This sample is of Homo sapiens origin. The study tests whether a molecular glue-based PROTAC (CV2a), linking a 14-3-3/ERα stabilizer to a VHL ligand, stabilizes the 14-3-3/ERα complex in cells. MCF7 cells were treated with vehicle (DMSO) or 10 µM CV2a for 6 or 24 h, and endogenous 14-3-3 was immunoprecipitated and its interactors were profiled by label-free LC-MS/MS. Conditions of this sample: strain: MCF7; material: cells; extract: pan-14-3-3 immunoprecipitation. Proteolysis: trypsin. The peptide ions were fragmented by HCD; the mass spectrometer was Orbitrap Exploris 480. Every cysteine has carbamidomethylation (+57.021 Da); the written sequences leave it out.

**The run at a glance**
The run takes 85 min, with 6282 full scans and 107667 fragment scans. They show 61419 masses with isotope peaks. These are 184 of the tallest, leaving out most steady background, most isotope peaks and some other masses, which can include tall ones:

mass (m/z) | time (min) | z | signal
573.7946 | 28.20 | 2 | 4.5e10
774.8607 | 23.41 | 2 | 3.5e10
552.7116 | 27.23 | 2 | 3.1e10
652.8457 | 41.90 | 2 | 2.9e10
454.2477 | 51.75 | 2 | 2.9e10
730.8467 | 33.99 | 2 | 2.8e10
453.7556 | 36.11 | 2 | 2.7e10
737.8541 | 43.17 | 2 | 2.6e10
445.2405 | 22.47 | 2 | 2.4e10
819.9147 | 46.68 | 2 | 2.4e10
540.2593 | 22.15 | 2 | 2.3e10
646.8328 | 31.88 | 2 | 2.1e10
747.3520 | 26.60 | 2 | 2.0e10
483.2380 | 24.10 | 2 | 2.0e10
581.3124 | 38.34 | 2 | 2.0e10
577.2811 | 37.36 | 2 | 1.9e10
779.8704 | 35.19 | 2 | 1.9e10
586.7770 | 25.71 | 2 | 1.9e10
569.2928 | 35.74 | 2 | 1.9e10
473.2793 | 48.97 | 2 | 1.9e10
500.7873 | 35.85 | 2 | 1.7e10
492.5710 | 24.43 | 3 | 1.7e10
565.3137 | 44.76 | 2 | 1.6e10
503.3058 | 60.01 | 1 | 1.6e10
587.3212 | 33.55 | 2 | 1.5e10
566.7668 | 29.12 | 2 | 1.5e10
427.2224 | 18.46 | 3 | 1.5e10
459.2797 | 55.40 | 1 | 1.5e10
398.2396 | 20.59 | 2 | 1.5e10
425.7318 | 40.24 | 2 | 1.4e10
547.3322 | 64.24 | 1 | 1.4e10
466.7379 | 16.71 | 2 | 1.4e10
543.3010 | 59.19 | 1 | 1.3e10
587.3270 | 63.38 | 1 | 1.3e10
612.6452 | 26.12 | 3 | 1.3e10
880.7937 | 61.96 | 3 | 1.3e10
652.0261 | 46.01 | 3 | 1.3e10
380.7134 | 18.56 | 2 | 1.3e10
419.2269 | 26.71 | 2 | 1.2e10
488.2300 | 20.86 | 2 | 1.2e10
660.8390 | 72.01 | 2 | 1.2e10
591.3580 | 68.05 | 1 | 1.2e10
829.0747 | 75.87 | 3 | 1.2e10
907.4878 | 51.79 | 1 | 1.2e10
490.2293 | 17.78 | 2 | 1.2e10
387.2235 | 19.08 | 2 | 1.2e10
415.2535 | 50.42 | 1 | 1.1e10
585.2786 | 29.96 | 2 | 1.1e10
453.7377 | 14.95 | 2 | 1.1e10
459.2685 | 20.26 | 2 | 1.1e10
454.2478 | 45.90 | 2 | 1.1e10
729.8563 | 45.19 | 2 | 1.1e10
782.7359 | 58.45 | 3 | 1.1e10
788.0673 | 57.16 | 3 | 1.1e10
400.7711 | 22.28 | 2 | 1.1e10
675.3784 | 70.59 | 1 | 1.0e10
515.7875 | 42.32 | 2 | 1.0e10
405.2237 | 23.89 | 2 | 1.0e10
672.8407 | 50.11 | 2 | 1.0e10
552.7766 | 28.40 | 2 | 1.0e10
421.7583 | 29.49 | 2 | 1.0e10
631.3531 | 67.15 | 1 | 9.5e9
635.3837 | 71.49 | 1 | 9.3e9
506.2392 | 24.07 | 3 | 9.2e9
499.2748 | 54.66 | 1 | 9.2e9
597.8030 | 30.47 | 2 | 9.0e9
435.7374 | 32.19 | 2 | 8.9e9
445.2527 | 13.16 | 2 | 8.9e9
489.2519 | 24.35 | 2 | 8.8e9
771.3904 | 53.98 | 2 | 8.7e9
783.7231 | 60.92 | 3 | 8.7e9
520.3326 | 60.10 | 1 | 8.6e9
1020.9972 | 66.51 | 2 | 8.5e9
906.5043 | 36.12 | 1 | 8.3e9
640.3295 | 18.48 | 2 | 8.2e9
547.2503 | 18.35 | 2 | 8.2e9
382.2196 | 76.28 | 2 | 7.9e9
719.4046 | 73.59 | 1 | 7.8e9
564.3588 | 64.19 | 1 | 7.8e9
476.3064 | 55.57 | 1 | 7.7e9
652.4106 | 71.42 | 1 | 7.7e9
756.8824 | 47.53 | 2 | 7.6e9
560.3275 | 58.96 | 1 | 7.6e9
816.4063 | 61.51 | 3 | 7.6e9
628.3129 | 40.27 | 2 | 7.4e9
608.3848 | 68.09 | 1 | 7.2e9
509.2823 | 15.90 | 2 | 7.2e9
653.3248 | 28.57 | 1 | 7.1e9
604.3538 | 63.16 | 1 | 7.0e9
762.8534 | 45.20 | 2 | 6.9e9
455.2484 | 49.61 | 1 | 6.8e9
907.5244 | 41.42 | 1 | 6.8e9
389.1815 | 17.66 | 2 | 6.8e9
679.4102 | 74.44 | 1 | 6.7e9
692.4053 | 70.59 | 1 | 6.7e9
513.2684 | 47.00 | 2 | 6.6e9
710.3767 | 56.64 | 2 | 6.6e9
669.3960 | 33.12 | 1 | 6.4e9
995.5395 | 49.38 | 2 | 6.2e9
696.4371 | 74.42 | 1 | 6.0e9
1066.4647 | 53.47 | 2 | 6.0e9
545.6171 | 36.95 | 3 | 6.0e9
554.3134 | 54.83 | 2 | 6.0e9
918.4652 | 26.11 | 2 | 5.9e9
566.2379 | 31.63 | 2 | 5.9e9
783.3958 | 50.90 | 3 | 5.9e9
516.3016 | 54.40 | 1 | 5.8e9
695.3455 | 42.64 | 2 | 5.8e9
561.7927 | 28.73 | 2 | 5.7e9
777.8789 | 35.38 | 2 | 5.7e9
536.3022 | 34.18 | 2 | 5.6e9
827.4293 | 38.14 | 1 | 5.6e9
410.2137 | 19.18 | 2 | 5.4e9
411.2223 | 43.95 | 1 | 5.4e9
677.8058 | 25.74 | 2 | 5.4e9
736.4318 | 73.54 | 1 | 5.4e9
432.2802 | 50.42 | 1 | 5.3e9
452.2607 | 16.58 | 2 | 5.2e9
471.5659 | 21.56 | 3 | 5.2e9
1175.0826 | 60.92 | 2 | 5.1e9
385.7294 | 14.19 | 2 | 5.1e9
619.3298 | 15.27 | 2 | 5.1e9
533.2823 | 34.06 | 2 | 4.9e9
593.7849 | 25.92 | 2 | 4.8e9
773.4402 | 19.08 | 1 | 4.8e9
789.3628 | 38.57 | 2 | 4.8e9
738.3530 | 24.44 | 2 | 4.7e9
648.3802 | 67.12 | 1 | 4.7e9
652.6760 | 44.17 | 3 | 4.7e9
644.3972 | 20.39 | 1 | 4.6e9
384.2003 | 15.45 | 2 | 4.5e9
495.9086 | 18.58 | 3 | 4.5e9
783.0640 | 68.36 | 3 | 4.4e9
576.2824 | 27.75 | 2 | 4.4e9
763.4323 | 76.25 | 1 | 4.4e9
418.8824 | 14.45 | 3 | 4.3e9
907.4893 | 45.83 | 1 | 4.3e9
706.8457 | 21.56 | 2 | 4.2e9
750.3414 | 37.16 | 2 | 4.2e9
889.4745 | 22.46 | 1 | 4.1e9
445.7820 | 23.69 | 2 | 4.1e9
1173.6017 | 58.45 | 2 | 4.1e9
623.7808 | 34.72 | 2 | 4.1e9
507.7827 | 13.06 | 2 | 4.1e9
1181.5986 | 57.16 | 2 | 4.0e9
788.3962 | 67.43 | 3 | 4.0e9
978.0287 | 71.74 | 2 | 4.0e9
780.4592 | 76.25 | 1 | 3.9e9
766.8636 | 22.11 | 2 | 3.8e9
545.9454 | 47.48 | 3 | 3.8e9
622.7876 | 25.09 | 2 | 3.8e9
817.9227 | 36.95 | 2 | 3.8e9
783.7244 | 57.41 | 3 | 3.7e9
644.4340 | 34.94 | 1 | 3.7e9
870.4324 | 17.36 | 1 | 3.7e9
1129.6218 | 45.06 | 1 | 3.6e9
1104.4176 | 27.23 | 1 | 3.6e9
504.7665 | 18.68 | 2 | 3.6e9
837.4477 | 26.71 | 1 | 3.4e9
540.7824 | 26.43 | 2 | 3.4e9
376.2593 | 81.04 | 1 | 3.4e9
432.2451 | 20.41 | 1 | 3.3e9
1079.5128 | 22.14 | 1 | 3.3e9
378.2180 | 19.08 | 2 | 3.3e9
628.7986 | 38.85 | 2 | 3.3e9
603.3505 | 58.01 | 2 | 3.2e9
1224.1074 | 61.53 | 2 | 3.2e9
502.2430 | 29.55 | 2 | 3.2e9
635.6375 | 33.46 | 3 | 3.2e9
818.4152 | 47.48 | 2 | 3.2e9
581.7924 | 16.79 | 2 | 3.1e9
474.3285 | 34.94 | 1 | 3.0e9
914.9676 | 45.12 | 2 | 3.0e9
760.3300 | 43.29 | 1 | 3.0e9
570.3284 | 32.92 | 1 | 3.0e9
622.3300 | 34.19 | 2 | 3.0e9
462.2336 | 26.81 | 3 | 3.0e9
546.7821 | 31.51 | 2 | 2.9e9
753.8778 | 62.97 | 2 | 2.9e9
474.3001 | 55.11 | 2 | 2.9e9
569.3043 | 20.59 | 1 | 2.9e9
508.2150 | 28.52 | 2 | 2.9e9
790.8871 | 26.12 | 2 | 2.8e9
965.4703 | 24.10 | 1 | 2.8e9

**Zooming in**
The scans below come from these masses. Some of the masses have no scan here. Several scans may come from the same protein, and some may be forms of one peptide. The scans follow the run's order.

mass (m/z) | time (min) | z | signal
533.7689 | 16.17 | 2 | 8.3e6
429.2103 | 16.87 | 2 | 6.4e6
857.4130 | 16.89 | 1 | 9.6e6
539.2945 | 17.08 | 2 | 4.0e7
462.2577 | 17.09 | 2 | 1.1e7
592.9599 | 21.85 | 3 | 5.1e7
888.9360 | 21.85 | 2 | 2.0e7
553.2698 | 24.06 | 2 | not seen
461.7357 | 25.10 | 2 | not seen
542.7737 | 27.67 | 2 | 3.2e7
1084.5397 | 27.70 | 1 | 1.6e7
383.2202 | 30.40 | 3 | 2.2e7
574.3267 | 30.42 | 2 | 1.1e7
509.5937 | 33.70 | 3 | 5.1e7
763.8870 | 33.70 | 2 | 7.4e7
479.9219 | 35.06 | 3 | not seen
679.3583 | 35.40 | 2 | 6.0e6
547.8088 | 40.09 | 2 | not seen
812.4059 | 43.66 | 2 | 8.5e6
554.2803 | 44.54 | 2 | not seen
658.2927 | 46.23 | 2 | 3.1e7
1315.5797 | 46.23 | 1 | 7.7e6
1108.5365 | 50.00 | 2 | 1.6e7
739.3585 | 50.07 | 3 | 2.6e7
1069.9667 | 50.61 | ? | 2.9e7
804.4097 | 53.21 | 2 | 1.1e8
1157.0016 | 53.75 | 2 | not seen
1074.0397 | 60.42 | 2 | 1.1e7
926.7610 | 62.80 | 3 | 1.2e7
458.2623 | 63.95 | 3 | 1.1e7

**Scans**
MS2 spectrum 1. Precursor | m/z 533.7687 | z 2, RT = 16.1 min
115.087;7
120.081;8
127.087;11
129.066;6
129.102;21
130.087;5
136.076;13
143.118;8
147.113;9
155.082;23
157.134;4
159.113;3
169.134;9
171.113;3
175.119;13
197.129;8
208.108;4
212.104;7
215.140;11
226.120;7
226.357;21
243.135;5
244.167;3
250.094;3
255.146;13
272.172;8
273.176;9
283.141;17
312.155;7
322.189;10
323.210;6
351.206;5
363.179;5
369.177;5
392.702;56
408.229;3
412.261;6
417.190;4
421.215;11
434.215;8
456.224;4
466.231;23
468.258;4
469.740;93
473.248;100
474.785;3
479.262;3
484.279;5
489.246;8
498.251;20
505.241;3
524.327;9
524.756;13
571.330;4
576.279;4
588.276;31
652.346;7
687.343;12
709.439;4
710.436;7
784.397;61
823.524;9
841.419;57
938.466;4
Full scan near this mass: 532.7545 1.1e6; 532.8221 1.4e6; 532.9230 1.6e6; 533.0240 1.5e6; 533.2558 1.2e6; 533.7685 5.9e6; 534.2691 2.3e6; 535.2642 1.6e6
Sequences that fit:
1) AGPGPVDPSNR | 0.99
Assignments: 473.248 [y4], 469.740 [y9^2], 784.397 [y7], 841.419 [y8], 392.702 [y7^2], 588.276 [y5], 155.082 [int. GP], 466.231 [int. PGPVD], 498.251 [y10^2], 283.141 [b4], 175.119 [y1], 255.146 [a4], 687.343 [y6], 421.215 [y8^2], 127.087 [int. GP-28], 169.134 [int. PV-28], 489.246 [y10-18^2], 197.129 [int. PV], 212.104 [int. GPG], 312.155 [int. PVD], 226.120 [b3], 129.066 [b2], 351.206 [int. PGPV], 369.177 [int. GPVD], 938.466 [y9], 208.108 [b3-18], 576.279 [b7-18], 456.224 [y4-17], 479.262 [b6]

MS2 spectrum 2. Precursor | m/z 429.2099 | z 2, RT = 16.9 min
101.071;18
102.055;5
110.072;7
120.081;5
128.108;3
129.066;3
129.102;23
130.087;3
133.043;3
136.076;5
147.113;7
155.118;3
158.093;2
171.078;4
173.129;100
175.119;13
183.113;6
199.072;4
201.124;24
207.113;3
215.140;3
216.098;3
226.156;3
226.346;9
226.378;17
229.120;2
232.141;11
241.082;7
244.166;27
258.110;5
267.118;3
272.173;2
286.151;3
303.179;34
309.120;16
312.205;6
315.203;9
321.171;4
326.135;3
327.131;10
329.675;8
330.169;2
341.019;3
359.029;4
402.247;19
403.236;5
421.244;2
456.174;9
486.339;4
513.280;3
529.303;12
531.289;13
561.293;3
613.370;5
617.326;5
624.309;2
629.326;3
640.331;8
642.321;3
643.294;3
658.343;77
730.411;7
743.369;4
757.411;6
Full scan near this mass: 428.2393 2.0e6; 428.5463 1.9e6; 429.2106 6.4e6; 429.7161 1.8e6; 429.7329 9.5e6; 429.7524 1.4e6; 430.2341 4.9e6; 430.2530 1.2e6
Sequences that fit:
1) [-17.0265]-QSQEVAGR | 0.99
Assignments: 303.179 [y3], 402.247 [y4], 101.071 [immonium Q], 309.120 [b3-18], 531.289 [y5], 175.119 [y1], 232.141 [y2], 327.131 [b3], 456.174 [b4], 102.055 [immonium E], 199.072 [b2], 171.078 [a2], 321.171 [y6-18^2], 642.321 [y6-17], 513.280 [y5-18], 286.151 [y3-17], 158.093 [y1-17]

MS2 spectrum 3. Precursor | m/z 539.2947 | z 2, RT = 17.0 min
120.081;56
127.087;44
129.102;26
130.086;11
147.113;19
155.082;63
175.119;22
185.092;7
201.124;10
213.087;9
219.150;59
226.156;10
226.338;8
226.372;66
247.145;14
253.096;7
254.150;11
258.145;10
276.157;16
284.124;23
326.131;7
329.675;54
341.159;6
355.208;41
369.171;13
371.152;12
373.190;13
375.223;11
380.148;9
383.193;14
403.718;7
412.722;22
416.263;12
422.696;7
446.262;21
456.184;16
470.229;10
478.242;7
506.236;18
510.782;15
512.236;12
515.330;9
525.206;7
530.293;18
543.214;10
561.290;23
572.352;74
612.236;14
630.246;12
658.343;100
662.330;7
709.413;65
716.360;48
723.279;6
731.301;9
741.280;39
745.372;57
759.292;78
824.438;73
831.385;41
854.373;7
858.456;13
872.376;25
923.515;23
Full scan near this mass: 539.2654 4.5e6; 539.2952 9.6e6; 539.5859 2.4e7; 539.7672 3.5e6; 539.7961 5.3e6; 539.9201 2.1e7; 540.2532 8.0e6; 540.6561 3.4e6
Sequences that fit:
1) GPVDHGVQIR | 0.99
Assignments: 572.352 [y5], 824.438 [y7], 709.413 [y6], 155.082 [b2], 127.087 [a2], 355.208 [y6^2], 923.515 [y8], 175.119 [y1], 412.722 [y7^2], 530.293 [precursor-18^2], 506.236 [b5], 510.782 [y9^2], 416.263 [y3], 254.150 [b3], 226.156 [a3], 515.330 [y4], 478.242 [a5], 662.330 [b7], 403.718 [y7-18^2]
Looks chimeric with: SSGHSSSELSPDAVEK (3+), giving 147.113 [y1], 276.157 [y2], 375.223 [y3], 446.262 [y4], 456.184 [b5], 543.214 [b6], 561.290 [y5], 630.246 [b7], 658.343 [y6], 745.372 [y7], 759.292 [b8], 858.456 [y8], 872.376 [b9]

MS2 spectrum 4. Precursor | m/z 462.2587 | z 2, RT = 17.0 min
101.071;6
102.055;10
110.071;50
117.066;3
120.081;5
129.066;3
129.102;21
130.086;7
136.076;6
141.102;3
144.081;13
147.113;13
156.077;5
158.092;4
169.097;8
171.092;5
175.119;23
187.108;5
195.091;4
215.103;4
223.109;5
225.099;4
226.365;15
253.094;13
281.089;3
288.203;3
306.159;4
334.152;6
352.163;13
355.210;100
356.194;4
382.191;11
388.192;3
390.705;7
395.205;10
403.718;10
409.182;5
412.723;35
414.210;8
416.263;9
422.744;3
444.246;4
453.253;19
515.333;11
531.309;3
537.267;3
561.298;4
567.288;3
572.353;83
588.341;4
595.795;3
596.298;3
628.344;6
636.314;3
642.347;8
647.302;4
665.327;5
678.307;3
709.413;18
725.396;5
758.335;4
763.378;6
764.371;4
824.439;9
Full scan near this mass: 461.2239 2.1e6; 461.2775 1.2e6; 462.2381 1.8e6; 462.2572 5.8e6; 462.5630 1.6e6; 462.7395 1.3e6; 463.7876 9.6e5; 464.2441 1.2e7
Relative to scan 3, the neutral mass is about 154.07 Da lighter. The two peak together, so the shorter may have broken off the longer in the ion source. The peaks in common include that scan's y1, y3, y4, y5, y6, y6^2, y7 and y7^2. Shifted by that mass: that scan's b5 to 352.163 (b3 here).
Sequences that fit:
1) VDHGVQIR | 0.99
Assignments: 355.210 [y6^2], 572.353 [y5], 110.071 [immonium H], 412.723 [y7^2], 175.119 [y1], 453.253 [precursor-18^2], 709.413 [y6], 352.163 [b3], 253.094 [int. DH], 515.333 [y4], 403.718 [y7-18^2], 824.439 [y7], 416.263 [y3], 101.071 [immonium Q], 334.152 [b3-18], 187.108 [a2], 409.182 [b4], 158.092 [y1-17], 215.103 [b2], 225.099 [int. DH-28], 636.314 [b6], 288.203 [y2]

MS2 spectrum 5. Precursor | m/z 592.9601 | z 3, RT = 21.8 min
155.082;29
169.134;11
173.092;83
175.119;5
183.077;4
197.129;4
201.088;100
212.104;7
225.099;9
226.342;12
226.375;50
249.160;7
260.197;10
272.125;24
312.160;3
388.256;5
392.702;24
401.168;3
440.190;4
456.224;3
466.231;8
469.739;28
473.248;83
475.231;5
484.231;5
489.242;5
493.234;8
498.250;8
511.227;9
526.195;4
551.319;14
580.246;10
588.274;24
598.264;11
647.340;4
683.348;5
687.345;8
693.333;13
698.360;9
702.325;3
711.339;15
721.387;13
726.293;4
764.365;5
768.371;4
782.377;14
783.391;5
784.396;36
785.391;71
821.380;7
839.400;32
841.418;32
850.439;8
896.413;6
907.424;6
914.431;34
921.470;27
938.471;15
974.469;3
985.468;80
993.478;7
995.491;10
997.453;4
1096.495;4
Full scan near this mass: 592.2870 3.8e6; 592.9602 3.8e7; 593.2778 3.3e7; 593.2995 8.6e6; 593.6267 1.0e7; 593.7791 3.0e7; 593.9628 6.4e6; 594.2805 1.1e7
Relative to scan 1, the neutral mass is about 710.34 Da heavier. Recurring here: that scan's y5, y6, y7, y7^2, y8, y9, y9^2 and y10^2. Shifted by that mass: scan 1's b2 to 839.400 (b9 here), b4 to 993.478 (b11 here).
Sequences that fit:
1) SHSQASLAGPGPVDPSNR | 0.99
Assignments: 473.248 [y4], 784.396 [y7], 839.400 [b9], 841.418 [y8], 469.739 [y9^2], 392.702 [y7^2], 588.274 [y5], 711.339 [b7], 938.471 [y9], 782.377 [b8], 693.333 [b7-18], 598.264 [b6], 995.491 [y10], 580.246 [b6-18], 225.099 [b2], 511.227 [b5], 687.345 [y6], 498.250 [y10^2], 466.231 [int. PGPVD], 212.104 [int. GPG], 993.478 [b11], 175.119 [y1], 683.348 [a7], 489.242 [y10-18^2], 764.365 [b8-18], 440.190 [b4], 768.371 [y16-17^2], 456.224 [y4-17]
Looks chimeric with: AEAESM[+15.9949]YQIK (2+), giving 201.088 [b2], 260.197 [y2], 272.125 [b3], 388.256 [y3], 401.168 [b4], 551.319 [y4], 698.360 [y5], 785.391 [y6], 914.431 [y7], 985.468 [y8]

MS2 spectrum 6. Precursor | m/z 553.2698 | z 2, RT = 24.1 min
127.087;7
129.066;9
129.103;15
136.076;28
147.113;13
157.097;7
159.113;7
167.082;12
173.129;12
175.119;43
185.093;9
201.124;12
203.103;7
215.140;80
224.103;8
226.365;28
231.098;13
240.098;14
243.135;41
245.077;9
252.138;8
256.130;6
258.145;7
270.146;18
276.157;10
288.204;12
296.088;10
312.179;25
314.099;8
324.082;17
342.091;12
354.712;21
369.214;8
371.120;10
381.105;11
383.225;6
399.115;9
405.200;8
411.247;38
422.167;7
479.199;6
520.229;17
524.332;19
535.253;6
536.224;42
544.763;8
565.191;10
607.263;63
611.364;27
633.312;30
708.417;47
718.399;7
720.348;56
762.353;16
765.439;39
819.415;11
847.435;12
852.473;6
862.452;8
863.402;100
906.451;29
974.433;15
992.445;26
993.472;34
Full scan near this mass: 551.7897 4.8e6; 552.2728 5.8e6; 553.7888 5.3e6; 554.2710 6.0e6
Sequences that fit:
1) LETELDEEK | 0.99
Assignments: 863.402 [y7], 215.140 [a2], 243.135 [b2], 633.312 [y5], 992.445 [y8], 520.229 [y4], 762.353 [y6], 974.433 [y8-18], 129.103 [y1-18], 147.113 [y1], 276.157 [y2], 405.200 [y3], 258.145 [y2-18]
Looks chimeric with: ISSVLAGGSCR (2+), giving 175.119 [y1], 201.124 [b2], 536.224 [y5], 607.263 [y6], 720.348 [y7], 819.415 [y8], 906.451 [y9]

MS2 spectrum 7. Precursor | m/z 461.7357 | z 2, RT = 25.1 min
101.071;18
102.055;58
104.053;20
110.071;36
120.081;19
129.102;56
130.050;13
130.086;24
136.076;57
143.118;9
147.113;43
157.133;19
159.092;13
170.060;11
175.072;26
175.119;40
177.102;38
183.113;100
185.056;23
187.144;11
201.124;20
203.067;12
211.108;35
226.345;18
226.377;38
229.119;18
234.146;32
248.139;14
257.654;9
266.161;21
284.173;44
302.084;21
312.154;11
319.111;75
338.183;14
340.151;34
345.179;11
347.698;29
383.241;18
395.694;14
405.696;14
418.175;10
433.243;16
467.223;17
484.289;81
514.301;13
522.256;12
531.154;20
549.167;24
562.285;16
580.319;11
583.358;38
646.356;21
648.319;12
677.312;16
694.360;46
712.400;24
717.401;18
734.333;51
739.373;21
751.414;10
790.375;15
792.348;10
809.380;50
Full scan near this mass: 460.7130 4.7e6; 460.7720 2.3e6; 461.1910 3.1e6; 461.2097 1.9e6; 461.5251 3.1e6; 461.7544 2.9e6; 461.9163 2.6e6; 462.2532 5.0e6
Sequences that fit:
1) IDNLYER | 0.98
Assignments: 102.055 [immonium E], 136.076 [immonium Y], 809.380 [y6], 694.360 [y5], 175.119 [y1], 211.108 [b2-18], 201.124 [a2], 229.119 [b2], 467.223 [y3], 677.312 [y5-17], 580.319 [y4], 792.348 [y6-17]

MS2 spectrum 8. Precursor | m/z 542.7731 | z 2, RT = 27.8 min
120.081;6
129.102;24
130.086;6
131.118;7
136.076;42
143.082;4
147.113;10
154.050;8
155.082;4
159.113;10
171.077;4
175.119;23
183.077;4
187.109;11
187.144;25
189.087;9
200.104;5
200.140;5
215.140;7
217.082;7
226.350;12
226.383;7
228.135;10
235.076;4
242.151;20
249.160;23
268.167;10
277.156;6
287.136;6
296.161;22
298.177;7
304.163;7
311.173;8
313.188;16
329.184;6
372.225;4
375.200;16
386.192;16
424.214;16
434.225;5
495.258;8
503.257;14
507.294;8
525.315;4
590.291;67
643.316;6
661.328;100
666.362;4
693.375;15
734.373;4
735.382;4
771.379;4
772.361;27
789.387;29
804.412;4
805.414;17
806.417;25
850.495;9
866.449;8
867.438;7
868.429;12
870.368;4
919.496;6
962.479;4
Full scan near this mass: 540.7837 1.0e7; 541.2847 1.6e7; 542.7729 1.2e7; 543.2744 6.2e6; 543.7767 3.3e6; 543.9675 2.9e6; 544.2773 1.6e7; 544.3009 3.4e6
Sequences that fit:
1) [-17.0265]-QALQASQAER | 0.99
Assignments: 661.328 [y6], 590.291 [y5], 789.387 [y7], 772.361 [y7-17], 175.119 [y1], 296.161 [b3], 242.151 [int. LQ], 386.192 [y7-18^2], 313.188 [int. ALQ], 375.200 [y3], 503.257 [y4], 268.167 [a3], 495.258 [b5], 304.163 [y2], 287.136 [y2-17], 643.316 [y6-18], 200.104 [int. QA], 155.082 [a2], 183.077 [b2], 771.379 [y7-18]

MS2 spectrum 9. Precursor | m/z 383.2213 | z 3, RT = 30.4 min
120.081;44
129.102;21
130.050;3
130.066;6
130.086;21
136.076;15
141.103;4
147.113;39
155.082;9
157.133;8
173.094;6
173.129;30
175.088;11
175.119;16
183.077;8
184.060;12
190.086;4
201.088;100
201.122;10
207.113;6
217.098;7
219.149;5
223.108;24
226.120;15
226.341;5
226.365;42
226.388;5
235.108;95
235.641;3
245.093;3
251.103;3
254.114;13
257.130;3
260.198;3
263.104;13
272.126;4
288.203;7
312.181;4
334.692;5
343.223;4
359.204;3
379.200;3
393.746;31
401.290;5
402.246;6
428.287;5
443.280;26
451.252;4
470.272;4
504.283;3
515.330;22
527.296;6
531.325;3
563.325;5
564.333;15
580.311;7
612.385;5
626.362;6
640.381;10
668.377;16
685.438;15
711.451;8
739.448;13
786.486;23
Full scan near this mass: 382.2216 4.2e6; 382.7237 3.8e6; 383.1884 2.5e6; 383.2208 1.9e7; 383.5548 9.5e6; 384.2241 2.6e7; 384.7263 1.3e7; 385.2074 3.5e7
Sequences that fit:
1) DFVTTRPALK | 0.99
Assignments: 235.108 [a2], 120.081 [immonium F], 147.113 [y1], 393.746 [y7^2], 443.280 [y8^2], 786.486 [y7], 129.102 [y1-18], 130.086 [y1-17], 685.438 [y6], 263.104 [b2], 428.287 [y4], 343.223 [y6^2], 245.093 [b2-18], 260.198 [y2], 359.204 [int. TTR]

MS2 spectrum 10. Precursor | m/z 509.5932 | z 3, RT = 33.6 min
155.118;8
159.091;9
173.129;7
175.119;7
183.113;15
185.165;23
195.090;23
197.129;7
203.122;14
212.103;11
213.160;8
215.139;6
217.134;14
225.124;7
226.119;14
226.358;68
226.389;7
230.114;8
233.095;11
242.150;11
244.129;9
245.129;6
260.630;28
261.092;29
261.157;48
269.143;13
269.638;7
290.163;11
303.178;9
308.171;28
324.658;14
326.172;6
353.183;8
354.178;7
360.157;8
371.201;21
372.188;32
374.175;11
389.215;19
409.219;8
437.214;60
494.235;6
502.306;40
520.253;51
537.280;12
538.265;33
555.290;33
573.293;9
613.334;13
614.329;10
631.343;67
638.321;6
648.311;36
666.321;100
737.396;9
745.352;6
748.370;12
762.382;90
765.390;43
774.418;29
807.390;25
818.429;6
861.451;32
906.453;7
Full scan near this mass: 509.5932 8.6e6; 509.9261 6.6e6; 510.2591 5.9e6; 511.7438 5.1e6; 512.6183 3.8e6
Sequences that fit:
1) HGLETQVMELQNK | 0.99
Assignments: 666.321 [b6], 762.382 [y6], 631.343 [y5], 437.214 [b4], 520.253 [b5-18], 261.157 [y2], 765.390 [b7], 502.306 [y4], 648.311 [b6-18], 538.265 [b5], 861.451 [y7], 372.188 [y3-17], 261.092 [int. ME], 308.171 [b3], 260.630 [b5-18^2], 195.090 [b2], 389.215 [y3], 324.658 [b6-18^2], 613.334 [y5-18], 748.370 [b7-17], 242.150 [int. LQ], 233.095 [int. ME-28], 290.163 [b3-18], 374.175 [int. MEL], 212.103 [int. TQ-18], 244.129 [y2-17], 737.396 [a7], 230.114 [int. TQ], 360.157 [int. VME], 409.219 [a4], 269.638 [b5^2], 745.352 [y6-17]

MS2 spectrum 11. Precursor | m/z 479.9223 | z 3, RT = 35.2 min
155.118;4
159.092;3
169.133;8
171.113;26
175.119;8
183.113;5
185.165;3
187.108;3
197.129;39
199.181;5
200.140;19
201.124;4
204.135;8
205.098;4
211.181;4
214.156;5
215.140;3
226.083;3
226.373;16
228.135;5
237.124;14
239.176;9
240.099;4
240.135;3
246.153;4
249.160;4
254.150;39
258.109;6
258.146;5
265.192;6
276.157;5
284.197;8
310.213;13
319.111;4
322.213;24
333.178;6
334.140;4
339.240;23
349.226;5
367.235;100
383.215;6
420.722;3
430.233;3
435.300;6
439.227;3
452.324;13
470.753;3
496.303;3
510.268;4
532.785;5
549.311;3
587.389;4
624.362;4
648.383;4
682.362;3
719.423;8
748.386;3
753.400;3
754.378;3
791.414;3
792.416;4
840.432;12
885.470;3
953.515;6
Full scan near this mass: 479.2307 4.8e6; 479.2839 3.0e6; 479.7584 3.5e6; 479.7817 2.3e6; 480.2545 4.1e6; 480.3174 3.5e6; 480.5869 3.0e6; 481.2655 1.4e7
Sequences that fit:
1) NLEQISEQIHAR | 0.90
Assignments: 200.140 [a2], 840.432 [y7], 175.119 [y1], 953.515 [y8], 383.215 [y3], 228.135 [b2], 624.362 [y5], 246.153 [y2], 420.722 [y7^2], 753.400 [y6], 496.303 [y4]

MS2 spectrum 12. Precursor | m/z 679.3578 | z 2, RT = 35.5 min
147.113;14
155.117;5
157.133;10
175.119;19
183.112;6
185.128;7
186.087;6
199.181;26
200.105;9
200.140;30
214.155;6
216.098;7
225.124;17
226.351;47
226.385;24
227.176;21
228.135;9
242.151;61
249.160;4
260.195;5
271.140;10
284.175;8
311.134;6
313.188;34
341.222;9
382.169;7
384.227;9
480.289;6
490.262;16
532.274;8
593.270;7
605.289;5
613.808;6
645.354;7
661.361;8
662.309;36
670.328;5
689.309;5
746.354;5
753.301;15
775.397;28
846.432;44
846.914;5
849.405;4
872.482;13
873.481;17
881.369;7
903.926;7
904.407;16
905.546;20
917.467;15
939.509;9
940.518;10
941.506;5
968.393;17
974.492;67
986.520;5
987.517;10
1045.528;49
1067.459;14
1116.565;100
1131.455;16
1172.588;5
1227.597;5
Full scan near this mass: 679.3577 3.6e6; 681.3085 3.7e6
Sequences that fit:
1) LQAAGAALGDVSER | 0.99
Assignments: 1116.565 [y12], 974.492 [y10], 242.151 [b2], 1045.528 [y11], 846.432 [y8], 662.309 [y6], 313.188 [b3], 775.397 [y7], 175.119 [y1], 225.124 [b2-17], 490.262 [y4], 917.467 [y9], 157.133 [int. AL-28], 271.140 [int. QAA], 200.105 [int. QA], 384.227 [b4], 185.128 [int. AL], 613.808 [y13-18^2], 214.155 [a2], 1227.597 [y13-17], 605.289 [y5]

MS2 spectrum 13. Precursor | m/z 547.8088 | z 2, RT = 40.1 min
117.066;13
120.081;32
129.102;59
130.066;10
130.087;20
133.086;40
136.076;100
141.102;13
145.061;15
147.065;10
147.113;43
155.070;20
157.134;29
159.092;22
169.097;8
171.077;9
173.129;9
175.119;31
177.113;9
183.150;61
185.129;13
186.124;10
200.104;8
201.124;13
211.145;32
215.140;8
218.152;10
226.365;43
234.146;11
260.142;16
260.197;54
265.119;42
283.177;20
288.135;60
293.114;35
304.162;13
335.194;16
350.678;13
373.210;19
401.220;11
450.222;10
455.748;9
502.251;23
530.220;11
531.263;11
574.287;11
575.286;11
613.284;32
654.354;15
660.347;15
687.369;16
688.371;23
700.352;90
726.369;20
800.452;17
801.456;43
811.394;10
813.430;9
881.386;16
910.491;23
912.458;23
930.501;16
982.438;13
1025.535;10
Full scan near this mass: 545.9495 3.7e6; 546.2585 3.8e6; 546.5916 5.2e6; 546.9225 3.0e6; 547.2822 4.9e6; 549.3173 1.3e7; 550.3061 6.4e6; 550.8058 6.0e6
Sequences that fit:
1) ALPLPTPEEK | 0.99
Assignments: 700.352 [y6], 129.102 [y1-18], 801.456 [b8-18], 147.113 [y1], 157.134 [a2], 910.491 [y8], 502.251 [y4], 130.087 [y1-17], 930.501 [b9-18], 350.678 [y6^2], 185.129 [b2], 813.430 [y7], 455.748 [y8^2]

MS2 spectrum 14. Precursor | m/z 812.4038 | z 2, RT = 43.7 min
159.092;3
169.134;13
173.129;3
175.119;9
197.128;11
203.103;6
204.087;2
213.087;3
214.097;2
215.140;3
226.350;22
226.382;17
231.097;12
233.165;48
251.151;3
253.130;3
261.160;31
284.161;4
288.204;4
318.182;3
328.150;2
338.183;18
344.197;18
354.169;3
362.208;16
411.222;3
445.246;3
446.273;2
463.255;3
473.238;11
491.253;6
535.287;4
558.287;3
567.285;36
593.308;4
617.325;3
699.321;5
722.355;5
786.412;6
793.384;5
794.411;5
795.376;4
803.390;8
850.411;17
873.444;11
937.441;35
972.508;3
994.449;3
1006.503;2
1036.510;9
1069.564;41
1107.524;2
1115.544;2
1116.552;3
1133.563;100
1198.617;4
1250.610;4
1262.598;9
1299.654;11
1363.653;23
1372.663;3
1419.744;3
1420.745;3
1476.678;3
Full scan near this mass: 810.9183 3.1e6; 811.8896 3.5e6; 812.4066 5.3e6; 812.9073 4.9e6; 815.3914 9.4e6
Sequences that fit:
1) FITEPVSGAEM[+15.9949]GTLR | 0.99
Assignments: 1133.563 [y11], 233.165 [a2], 1069.564 [y11-64], 567.285 [y11^2], 937.441 [y9], 261.160 [b2], 1363.653 [y13], 344.197 [b3-18], 850.411 [y8], 362.208 [b3], 169.134 [int. PV-28], 231.097 [int. TE], 873.444 [y9-64], 197.128 [int. PV], 473.238 [b4-18], 1299.654 [y13-64], 175.119 [y1], 1262.598 [y12], 1036.510 [y10], 491.253 [b4], 786.412 [y8-64], 203.103 [int. TE-28], 722.355 [y6], 793.384 [y7], 288.204 [y2], 284.161 [int. PVS], 593.308 [y5], 535.287 [y11-64^2], 463.255 [a4], 213.087 [int. TE-18], 1116.552 [y11-18 isotope], 215.140 [int. IT], 972.508 [y10-64], 328.150 [int. TEP], 1115.544 [y11-18], 446.273 [y4]

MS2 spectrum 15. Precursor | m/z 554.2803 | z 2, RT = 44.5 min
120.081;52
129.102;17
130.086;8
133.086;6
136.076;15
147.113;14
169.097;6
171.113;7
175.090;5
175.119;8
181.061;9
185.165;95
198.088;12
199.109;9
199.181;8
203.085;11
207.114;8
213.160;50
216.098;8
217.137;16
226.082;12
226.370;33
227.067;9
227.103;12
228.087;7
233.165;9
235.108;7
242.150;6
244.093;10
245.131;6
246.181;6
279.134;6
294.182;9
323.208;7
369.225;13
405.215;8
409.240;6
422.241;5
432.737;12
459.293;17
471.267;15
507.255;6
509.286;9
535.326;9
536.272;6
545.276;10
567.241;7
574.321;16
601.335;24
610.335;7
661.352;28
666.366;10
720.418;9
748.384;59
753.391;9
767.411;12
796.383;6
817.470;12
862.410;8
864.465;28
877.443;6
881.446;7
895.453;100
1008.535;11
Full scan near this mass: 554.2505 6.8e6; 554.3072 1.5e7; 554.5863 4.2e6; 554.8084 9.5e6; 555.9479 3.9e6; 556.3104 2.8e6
Sequences that fit:
1) QDPTMLQFK | 0.99
Assignments: 120.081 [immonium F], 864.465 [y7], 129.102 [y1-18], 147.113 [y1], 432.737 [y7^2], 226.082 [b2-18], 767.411 [y6], 244.093 [b2], 545.276 [precursor-18^2], 666.366 [y5], 294.182 [y2], 227.067 [b2-17], 535.326 [y4], 216.098 [a2], 405.215 [y3-17], 130.086 [y1-17], 422.241 [y3]

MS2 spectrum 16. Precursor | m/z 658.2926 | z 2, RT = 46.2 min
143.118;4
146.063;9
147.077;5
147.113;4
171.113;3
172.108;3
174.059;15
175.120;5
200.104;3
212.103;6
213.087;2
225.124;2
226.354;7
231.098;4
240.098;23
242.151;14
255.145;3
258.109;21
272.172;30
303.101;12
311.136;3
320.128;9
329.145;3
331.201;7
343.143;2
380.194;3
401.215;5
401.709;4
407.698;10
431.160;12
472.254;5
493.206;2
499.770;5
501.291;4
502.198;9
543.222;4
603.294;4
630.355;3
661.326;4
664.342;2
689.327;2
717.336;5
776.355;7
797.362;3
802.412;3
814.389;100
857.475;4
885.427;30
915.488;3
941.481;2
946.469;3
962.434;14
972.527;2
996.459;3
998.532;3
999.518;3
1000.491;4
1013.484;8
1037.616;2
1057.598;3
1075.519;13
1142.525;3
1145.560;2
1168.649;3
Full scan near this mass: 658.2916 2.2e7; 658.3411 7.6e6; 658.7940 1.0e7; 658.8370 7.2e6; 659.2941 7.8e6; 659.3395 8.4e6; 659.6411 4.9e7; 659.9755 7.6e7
Sequences that fit:
1) [+42.0106]-MEQAPNMAEPR | 0.99
Assignments: 814.389 [y7], 885.427 [y8], 272.172 [y2], 240.098 [int. EQ-18], 258.109 [int. EQ], 174.059 [b1], 303.101 [b2], 431.160 [b3], 407.698 [y7^2], 146.063 [a1], 502.198 [b4], 1013.484 [y9], 212.103 [int. PN], 401.215 [y3], 717.336 [y6], 175.120 [y1], 472.254 [y4], 603.294 [y5], 543.222 [int. PNMAE], 311.136 [int. EQA-18], 797.362 [y7-17], 329.145 [int. EQA], 200.104 [int. QA], 996.459 [y9-17], 1142.525 [y10], 172.108 [int. QA-28], 255.145 [y2-17], 343.143 [int. PNM]

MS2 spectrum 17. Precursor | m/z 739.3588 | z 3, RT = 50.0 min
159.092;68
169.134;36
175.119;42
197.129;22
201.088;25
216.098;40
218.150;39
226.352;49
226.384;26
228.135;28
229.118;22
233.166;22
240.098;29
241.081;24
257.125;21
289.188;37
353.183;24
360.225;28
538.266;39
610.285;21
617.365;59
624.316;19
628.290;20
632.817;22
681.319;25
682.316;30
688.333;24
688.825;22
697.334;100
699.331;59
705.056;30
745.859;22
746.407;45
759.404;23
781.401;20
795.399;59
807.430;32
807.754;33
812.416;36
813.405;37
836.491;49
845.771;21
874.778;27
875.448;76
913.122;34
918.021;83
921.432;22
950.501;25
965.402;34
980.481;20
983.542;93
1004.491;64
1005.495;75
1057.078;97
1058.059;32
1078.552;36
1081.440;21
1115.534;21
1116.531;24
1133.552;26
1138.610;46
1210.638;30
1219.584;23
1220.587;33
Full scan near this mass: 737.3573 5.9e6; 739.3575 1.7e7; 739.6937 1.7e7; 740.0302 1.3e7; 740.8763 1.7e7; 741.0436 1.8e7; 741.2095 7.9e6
Sequences that fit:
1) QQLEEALNASQEEEGSLAAAK | 0.99
Assignments: 875.448 [y9], 1005.495 [y10 isotope], 1004.491 [y10], 617.365 [y7], 699.331 [b6], 746.407 [y8], 218.150 [y2], 289.188 [y3], 812.416 [b7], 1220.587 [y12 isotope], 240.098 [b2-17], 360.225 [y4], 681.319 [b6-18], 1116.531 [y11-17 isotope], 353.183 [b3-17], 1219.584 [y12], 257.125 [b2], 1115.534 [y11-17], 628.290 [b5], 980.481 [y19^2]

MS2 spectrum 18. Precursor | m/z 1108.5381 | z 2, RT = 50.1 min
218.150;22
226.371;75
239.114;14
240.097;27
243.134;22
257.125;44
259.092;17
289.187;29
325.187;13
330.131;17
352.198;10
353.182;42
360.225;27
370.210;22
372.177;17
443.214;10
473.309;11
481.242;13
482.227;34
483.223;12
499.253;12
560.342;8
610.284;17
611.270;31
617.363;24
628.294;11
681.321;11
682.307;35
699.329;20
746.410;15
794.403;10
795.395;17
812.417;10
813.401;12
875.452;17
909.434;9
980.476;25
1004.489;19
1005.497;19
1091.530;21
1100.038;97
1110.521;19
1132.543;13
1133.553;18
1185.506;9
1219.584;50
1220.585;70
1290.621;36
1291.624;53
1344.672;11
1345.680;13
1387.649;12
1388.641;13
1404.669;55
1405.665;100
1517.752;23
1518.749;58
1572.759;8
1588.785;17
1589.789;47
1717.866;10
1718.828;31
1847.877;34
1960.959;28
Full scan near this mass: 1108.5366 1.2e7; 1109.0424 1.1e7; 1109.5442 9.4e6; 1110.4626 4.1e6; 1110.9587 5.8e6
Same neutral mass as scan 17, in a different charge state and at about the same time. Recurring here: scan 17's y3, y4, y7, y8, y9, y10, y12 and y19^2.
Sequences that fit:
1) QQLEEALNASQEEEGSLAAAK | 0.99
Assignments: 1220.585 [y12 isotope], 1404.669 [y14], 1291.624 [y13 isotope], 1219.584 [y12], 257.125 [b2], 353.182 [b3-17], 1290.621 [y13], 682.307 [b6-17], 482.227 [b4-17], 611.270 [b5-17], 289.187 [y3], 240.097 [b2-17], 360.225 [y4], 980.476 [y19^2], 617.363 [y7], 1517.752 [y15], 218.150 [y2], 370.210 [b3], 243.134 [int. LE], 699.329 [b6], 1005.497 [y10 isotope], 1004.489 [y10], 1133.553 [y11 isotope], 875.452 [y9], 372.177 [int. LEE], 795.395 [b7-17], 1588.785 [y16], 259.092 [int. EE], 330.131 [int. EEA], 746.410 [y8], 239.114 [b2-18], 1388.641 [y14-17 isotope], 481.242 [b4-18], 1132.543 [y11], 1387.649 [y14-17], 499.253 [b4], 473.309 [y5], 628.294 [b5], 681.321 [b6-18], 352.198 [b3-18], 812.417 [b7], 794.403 [b7-18], 443.214 [int. LEEA], 909.434 [b8-17], 560.342 [y6]

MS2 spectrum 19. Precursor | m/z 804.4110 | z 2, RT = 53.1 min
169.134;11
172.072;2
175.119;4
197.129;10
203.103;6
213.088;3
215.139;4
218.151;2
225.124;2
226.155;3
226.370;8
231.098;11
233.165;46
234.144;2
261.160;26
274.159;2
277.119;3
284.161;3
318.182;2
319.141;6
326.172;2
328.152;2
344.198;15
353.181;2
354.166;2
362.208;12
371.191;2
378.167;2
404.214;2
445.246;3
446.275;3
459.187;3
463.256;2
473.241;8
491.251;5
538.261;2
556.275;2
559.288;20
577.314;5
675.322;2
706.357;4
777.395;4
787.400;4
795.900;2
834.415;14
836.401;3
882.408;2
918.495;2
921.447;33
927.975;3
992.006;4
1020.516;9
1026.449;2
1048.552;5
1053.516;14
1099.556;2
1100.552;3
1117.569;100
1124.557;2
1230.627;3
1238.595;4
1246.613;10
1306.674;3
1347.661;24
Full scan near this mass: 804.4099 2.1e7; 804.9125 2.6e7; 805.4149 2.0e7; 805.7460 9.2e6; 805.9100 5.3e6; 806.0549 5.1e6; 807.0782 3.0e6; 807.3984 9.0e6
Relative to scan 14, the neutral mass is about 15.99 Da lighter. Shared peaks include scan 14's b2, b3, b4, y1 and y4. Shifted by that mass: that scan's y5 to 577.314, y6 to 706.357, y7 to 777.395, y8 to 834.415, y9 to 921.447.
Sequences that fit:
1) FITEPVSGAEMGTLR | 0.99
Assignments: 1117.569 [y11], 233.165 [a2], 921.447 [y9], 261.160 [b2], 1347.661 [y13], 559.288 [y11^2], 344.198 [b3-18], 834.415 [y8], 362.208 [b3], 231.098 [int. TE], 169.134 [int. PV-28], 197.129 [int. PV], 1246.613 [y12], 1020.516 [y10], 473.241 [b4-18], 203.103 [int. TE-28], 577.314 [y5], 491.251 [b4], 215.139 [int. IT], 175.119 [y1], 706.357 [y6], 777.395 [y7], 213.088 [int. TE-18], 446.275 [y4], 284.161 [int. PVS], 1100.552 [y11-17], 328.152 [int. TEP], 463.256 [a4], 326.172 [int. EPV], 1099.556 [y11-18], 795.900 [precursor-17^2]

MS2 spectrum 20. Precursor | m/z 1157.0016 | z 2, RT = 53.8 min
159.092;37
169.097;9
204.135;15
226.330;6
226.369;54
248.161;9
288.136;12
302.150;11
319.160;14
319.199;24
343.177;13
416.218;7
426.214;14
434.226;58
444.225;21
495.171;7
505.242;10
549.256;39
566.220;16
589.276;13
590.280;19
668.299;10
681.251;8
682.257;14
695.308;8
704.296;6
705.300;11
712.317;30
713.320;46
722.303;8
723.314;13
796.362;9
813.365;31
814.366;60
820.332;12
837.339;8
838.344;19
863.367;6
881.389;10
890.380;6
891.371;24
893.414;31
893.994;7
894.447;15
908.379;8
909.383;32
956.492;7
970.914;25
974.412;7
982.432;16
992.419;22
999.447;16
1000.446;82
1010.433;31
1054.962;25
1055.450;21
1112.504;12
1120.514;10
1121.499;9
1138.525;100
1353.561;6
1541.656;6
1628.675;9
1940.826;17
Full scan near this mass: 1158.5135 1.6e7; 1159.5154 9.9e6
Sequences that fit:
1) GFPAPSQSSTSDEEPGAYWN[+0.9840]GK | 0.99
Assignments: 159.092 [immonium W], 893.414 [y8], 1054.962 [y20^2], 970.914 [y18^2], 1940.826 [y18], 204.135 [y2], 319.160 [y3], 302.150 [b3], 505.242 [y4], 668.299 [y5], 796.362 [y7], 1628.675 [y15], 722.303 [y6-17], 1353.561 [y12], 1541.656 [y14]

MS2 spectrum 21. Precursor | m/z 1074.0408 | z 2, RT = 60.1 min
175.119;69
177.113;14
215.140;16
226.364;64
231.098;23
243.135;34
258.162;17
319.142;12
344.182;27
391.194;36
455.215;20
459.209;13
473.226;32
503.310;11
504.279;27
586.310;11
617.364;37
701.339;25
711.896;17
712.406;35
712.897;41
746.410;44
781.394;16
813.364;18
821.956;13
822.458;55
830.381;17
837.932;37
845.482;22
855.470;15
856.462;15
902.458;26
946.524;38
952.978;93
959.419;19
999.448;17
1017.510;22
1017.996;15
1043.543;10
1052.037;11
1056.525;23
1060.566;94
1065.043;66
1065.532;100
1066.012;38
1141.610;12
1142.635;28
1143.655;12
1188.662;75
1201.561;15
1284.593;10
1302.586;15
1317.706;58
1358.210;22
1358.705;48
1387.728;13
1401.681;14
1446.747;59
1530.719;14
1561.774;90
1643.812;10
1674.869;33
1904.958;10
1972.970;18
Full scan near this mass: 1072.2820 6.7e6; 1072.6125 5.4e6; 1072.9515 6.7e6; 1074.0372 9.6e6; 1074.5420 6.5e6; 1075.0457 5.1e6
Against scan 6, the neutral mass is about 1041.54 Da heavier. Recurring here: scan 6's b2. Shifted by that mass: scan 6's y1 to 1188.662 (y10 here), y2 to 1317.706 (y11 here), y3 to 1446.747 (y12 here), y4 to 1561.774 (y13 here), y5 to 1674.869 (y14 here).
Sequences that fit:
1) LETELDEEKNTVELLTDR | 0.99
Assignments: 1065.532 [precursor-17^2], 1060.566 [y9], 952.978 [y16^2], 1561.774 [y13], 1188.662 [y10], 175.119 [y1], 1065.043 [precursor-18^2], 1446.747 [y12], 1317.706 [y11], 746.410 [y6], 946.524 [y8], 837.932 [y14^2], 617.364 [y5], 391.194 [y3], 243.135 [b2], 1674.869 [y14], 473.226 [b4], 344.182 [b3], 504.279 [y4], 902.458 [y15^2], 701.339 [b6], 231.098 [int. ET], 845.482 [y7], 1017.510 [y17^2], 455.215 [b4-18], 959.419 [b8], 1972.970 [b17], 830.381 [b7], 781.394 [y13^2], 215.140 [a2], 1201.561 [b10], 1530.719 [b13], 1401.681 [b12], 459.209 [int. TELD], 586.310 [b5], 1043.543 [y9-17], 1643.812 [b14], 1904.958 [y16], 1284.593 [b11-18]

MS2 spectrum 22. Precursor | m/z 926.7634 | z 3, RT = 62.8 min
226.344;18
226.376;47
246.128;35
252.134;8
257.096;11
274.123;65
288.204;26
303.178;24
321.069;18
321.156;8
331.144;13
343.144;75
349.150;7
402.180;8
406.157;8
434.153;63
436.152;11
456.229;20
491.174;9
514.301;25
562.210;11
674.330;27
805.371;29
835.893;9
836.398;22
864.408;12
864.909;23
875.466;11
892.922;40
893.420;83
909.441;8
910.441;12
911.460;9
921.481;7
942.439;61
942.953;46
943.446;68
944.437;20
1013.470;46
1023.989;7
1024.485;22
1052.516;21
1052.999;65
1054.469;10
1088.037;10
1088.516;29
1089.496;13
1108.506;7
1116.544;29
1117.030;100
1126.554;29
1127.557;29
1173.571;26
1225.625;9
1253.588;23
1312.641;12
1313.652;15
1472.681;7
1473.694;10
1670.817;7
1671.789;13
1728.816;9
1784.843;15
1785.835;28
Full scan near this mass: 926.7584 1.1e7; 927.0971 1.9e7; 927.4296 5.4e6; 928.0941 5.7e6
Sequences that fit:
1) ICCIGAGYVGGPTCSVIAHMCPEIR | 0.99
Assignments: 893.420 [y16^2 isotope], 943.446 [y7 isotope], 274.123 [b2], 434.153 [b3], 942.439 [y7], 1013.470 [y8], 892.922 [y16^2], 246.128 [a2], 1127.557 [y9 isotope], 1126.554 [y9], 805.371 [y6], 1785.835 [y16 isotope], 674.330 [y5], 288.204 [y2], 514.301 [y4], 864.909 [y15^2 isotope], 1784.843 [y16], 1313.652 [y11 isotope], 331.144 [int. CIG], 1312.641 [y11], 864.408 [y15^2], 1473.694 [y12 isotope], 1225.625 [y10], 835.893 [y14^2], 491.174 [int. CCIG], 406.157 [a3], 402.180 [int. CIGA], 1023.989 [y18^2], 349.150 [int. GAGY], 1108.506 [b11], 1472.681 [y12]

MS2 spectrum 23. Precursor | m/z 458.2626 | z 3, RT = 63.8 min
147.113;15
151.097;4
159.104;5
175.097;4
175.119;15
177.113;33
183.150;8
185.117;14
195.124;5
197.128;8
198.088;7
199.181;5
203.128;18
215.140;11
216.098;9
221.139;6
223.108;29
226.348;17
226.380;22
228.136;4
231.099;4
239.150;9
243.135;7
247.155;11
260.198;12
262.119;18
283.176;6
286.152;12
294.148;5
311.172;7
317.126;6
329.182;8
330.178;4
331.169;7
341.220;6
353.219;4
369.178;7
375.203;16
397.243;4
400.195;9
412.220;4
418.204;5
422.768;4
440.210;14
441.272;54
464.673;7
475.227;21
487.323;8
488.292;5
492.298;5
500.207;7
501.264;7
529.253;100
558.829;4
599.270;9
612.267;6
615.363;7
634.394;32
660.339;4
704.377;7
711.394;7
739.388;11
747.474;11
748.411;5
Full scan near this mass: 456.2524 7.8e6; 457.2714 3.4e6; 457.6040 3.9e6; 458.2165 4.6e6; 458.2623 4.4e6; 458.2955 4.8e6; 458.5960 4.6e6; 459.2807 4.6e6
Sequences that fit:
1) REWGPIFNILK | 0.99
Assignments: 529.253 [b4], 634.394 [y5], 375.203 [int. IFN], 147.113 [y1], 260.198 [y2], 286.152 [b2], 747.474 [y6], 739.388 [b6], 487.323 [y4], 711.394 [a6], 341.220 [int. NIL], 422.768 [y7^2]

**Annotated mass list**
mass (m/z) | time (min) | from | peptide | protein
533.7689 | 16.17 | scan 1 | AGPGPVDPSNR | CGN
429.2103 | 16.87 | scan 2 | [-17.0265]-QSQEVAGR | CGN
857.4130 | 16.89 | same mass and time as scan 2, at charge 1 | [-17.0265]-QSQEVAGR | CGN
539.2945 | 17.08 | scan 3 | GPVDHGVQIR | CGN
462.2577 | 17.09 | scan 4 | VDHGVQIR | CGN
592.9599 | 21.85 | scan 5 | SHSQASLAGPGPVDPSNR | CGN
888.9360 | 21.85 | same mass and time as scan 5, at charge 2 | SHSQASLAGPGPVDPSNR | CGN
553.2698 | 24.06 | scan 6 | LETELDEEK | CGN
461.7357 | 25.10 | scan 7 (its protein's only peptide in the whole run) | IDNLYER | SRGAP1 (rests on one peptide)
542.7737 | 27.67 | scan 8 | [-17.0265]-QALQASQAER | CGN
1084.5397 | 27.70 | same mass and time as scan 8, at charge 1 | [-17.0265]-QALQASQAER | CGN
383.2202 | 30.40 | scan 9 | DFVTTRPALK | L1RE1
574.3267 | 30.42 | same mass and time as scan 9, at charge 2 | DFVTTRPALK | L1RE1
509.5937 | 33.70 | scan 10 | HGLETQVMELQNK | CGN
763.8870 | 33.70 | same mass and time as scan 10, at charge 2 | HGLETQVMELQNK | CGN
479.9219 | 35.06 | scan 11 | NLEQISEQIHAR | SH3BP5L
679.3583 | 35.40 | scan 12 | LQAAGAALGDVSER | DENND1A
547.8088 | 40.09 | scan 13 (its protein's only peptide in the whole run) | ALPLPTPEEK | NHS (rests on one peptide)
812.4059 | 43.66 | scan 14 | FITEPVSGAEM[+15.9949]GTLR | CGN
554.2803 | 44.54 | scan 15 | QDPTMLQFK | CGN
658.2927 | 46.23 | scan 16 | [+42.0106]-MEQAPNMAEPR | CGN
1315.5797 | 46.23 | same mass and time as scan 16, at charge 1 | [+42.0106]-MEQAPNMAEPR | CGN
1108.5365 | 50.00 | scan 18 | QQLEEALNASQEEEGSLAAAK | CGN
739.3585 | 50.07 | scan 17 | QQLEEALNASQEEEGSLAAAK | CGN
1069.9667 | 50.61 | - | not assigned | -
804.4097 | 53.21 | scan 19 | FITEPVSGAEMGTLR | CGN
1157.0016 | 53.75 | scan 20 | GFPAPSQSSTSDEEPGAYWN[+0.9840]GK | CGN
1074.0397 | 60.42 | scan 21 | LETELDEEKNTVELLTDR | CGN
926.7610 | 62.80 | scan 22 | ICCIGAGYVGGPTCSVIAHMCPEIR | UGDH
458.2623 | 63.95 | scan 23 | REWGPIFNILK | L1RE1

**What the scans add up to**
- Scans 1, 2, 3, 4, 5, 6, 8, 10, 14, 15, 16, 17, 18, 19, 20 and 21: 14 peptides of Cingulin (CGN, Q9P2M7). These scans cover residues 1-36, 110-131, 135-152, 285-293, 439-451, 649-656, 775-795, 920-929 and 974-991 of its 1203 residues.
- Scans 9 and 23: 2 peptides of LINE-1 retrotransposable element ORF1 protein (L1RE1, Q9UN81). These scans cover residues 262-272 and 305-314 of its 338 residues.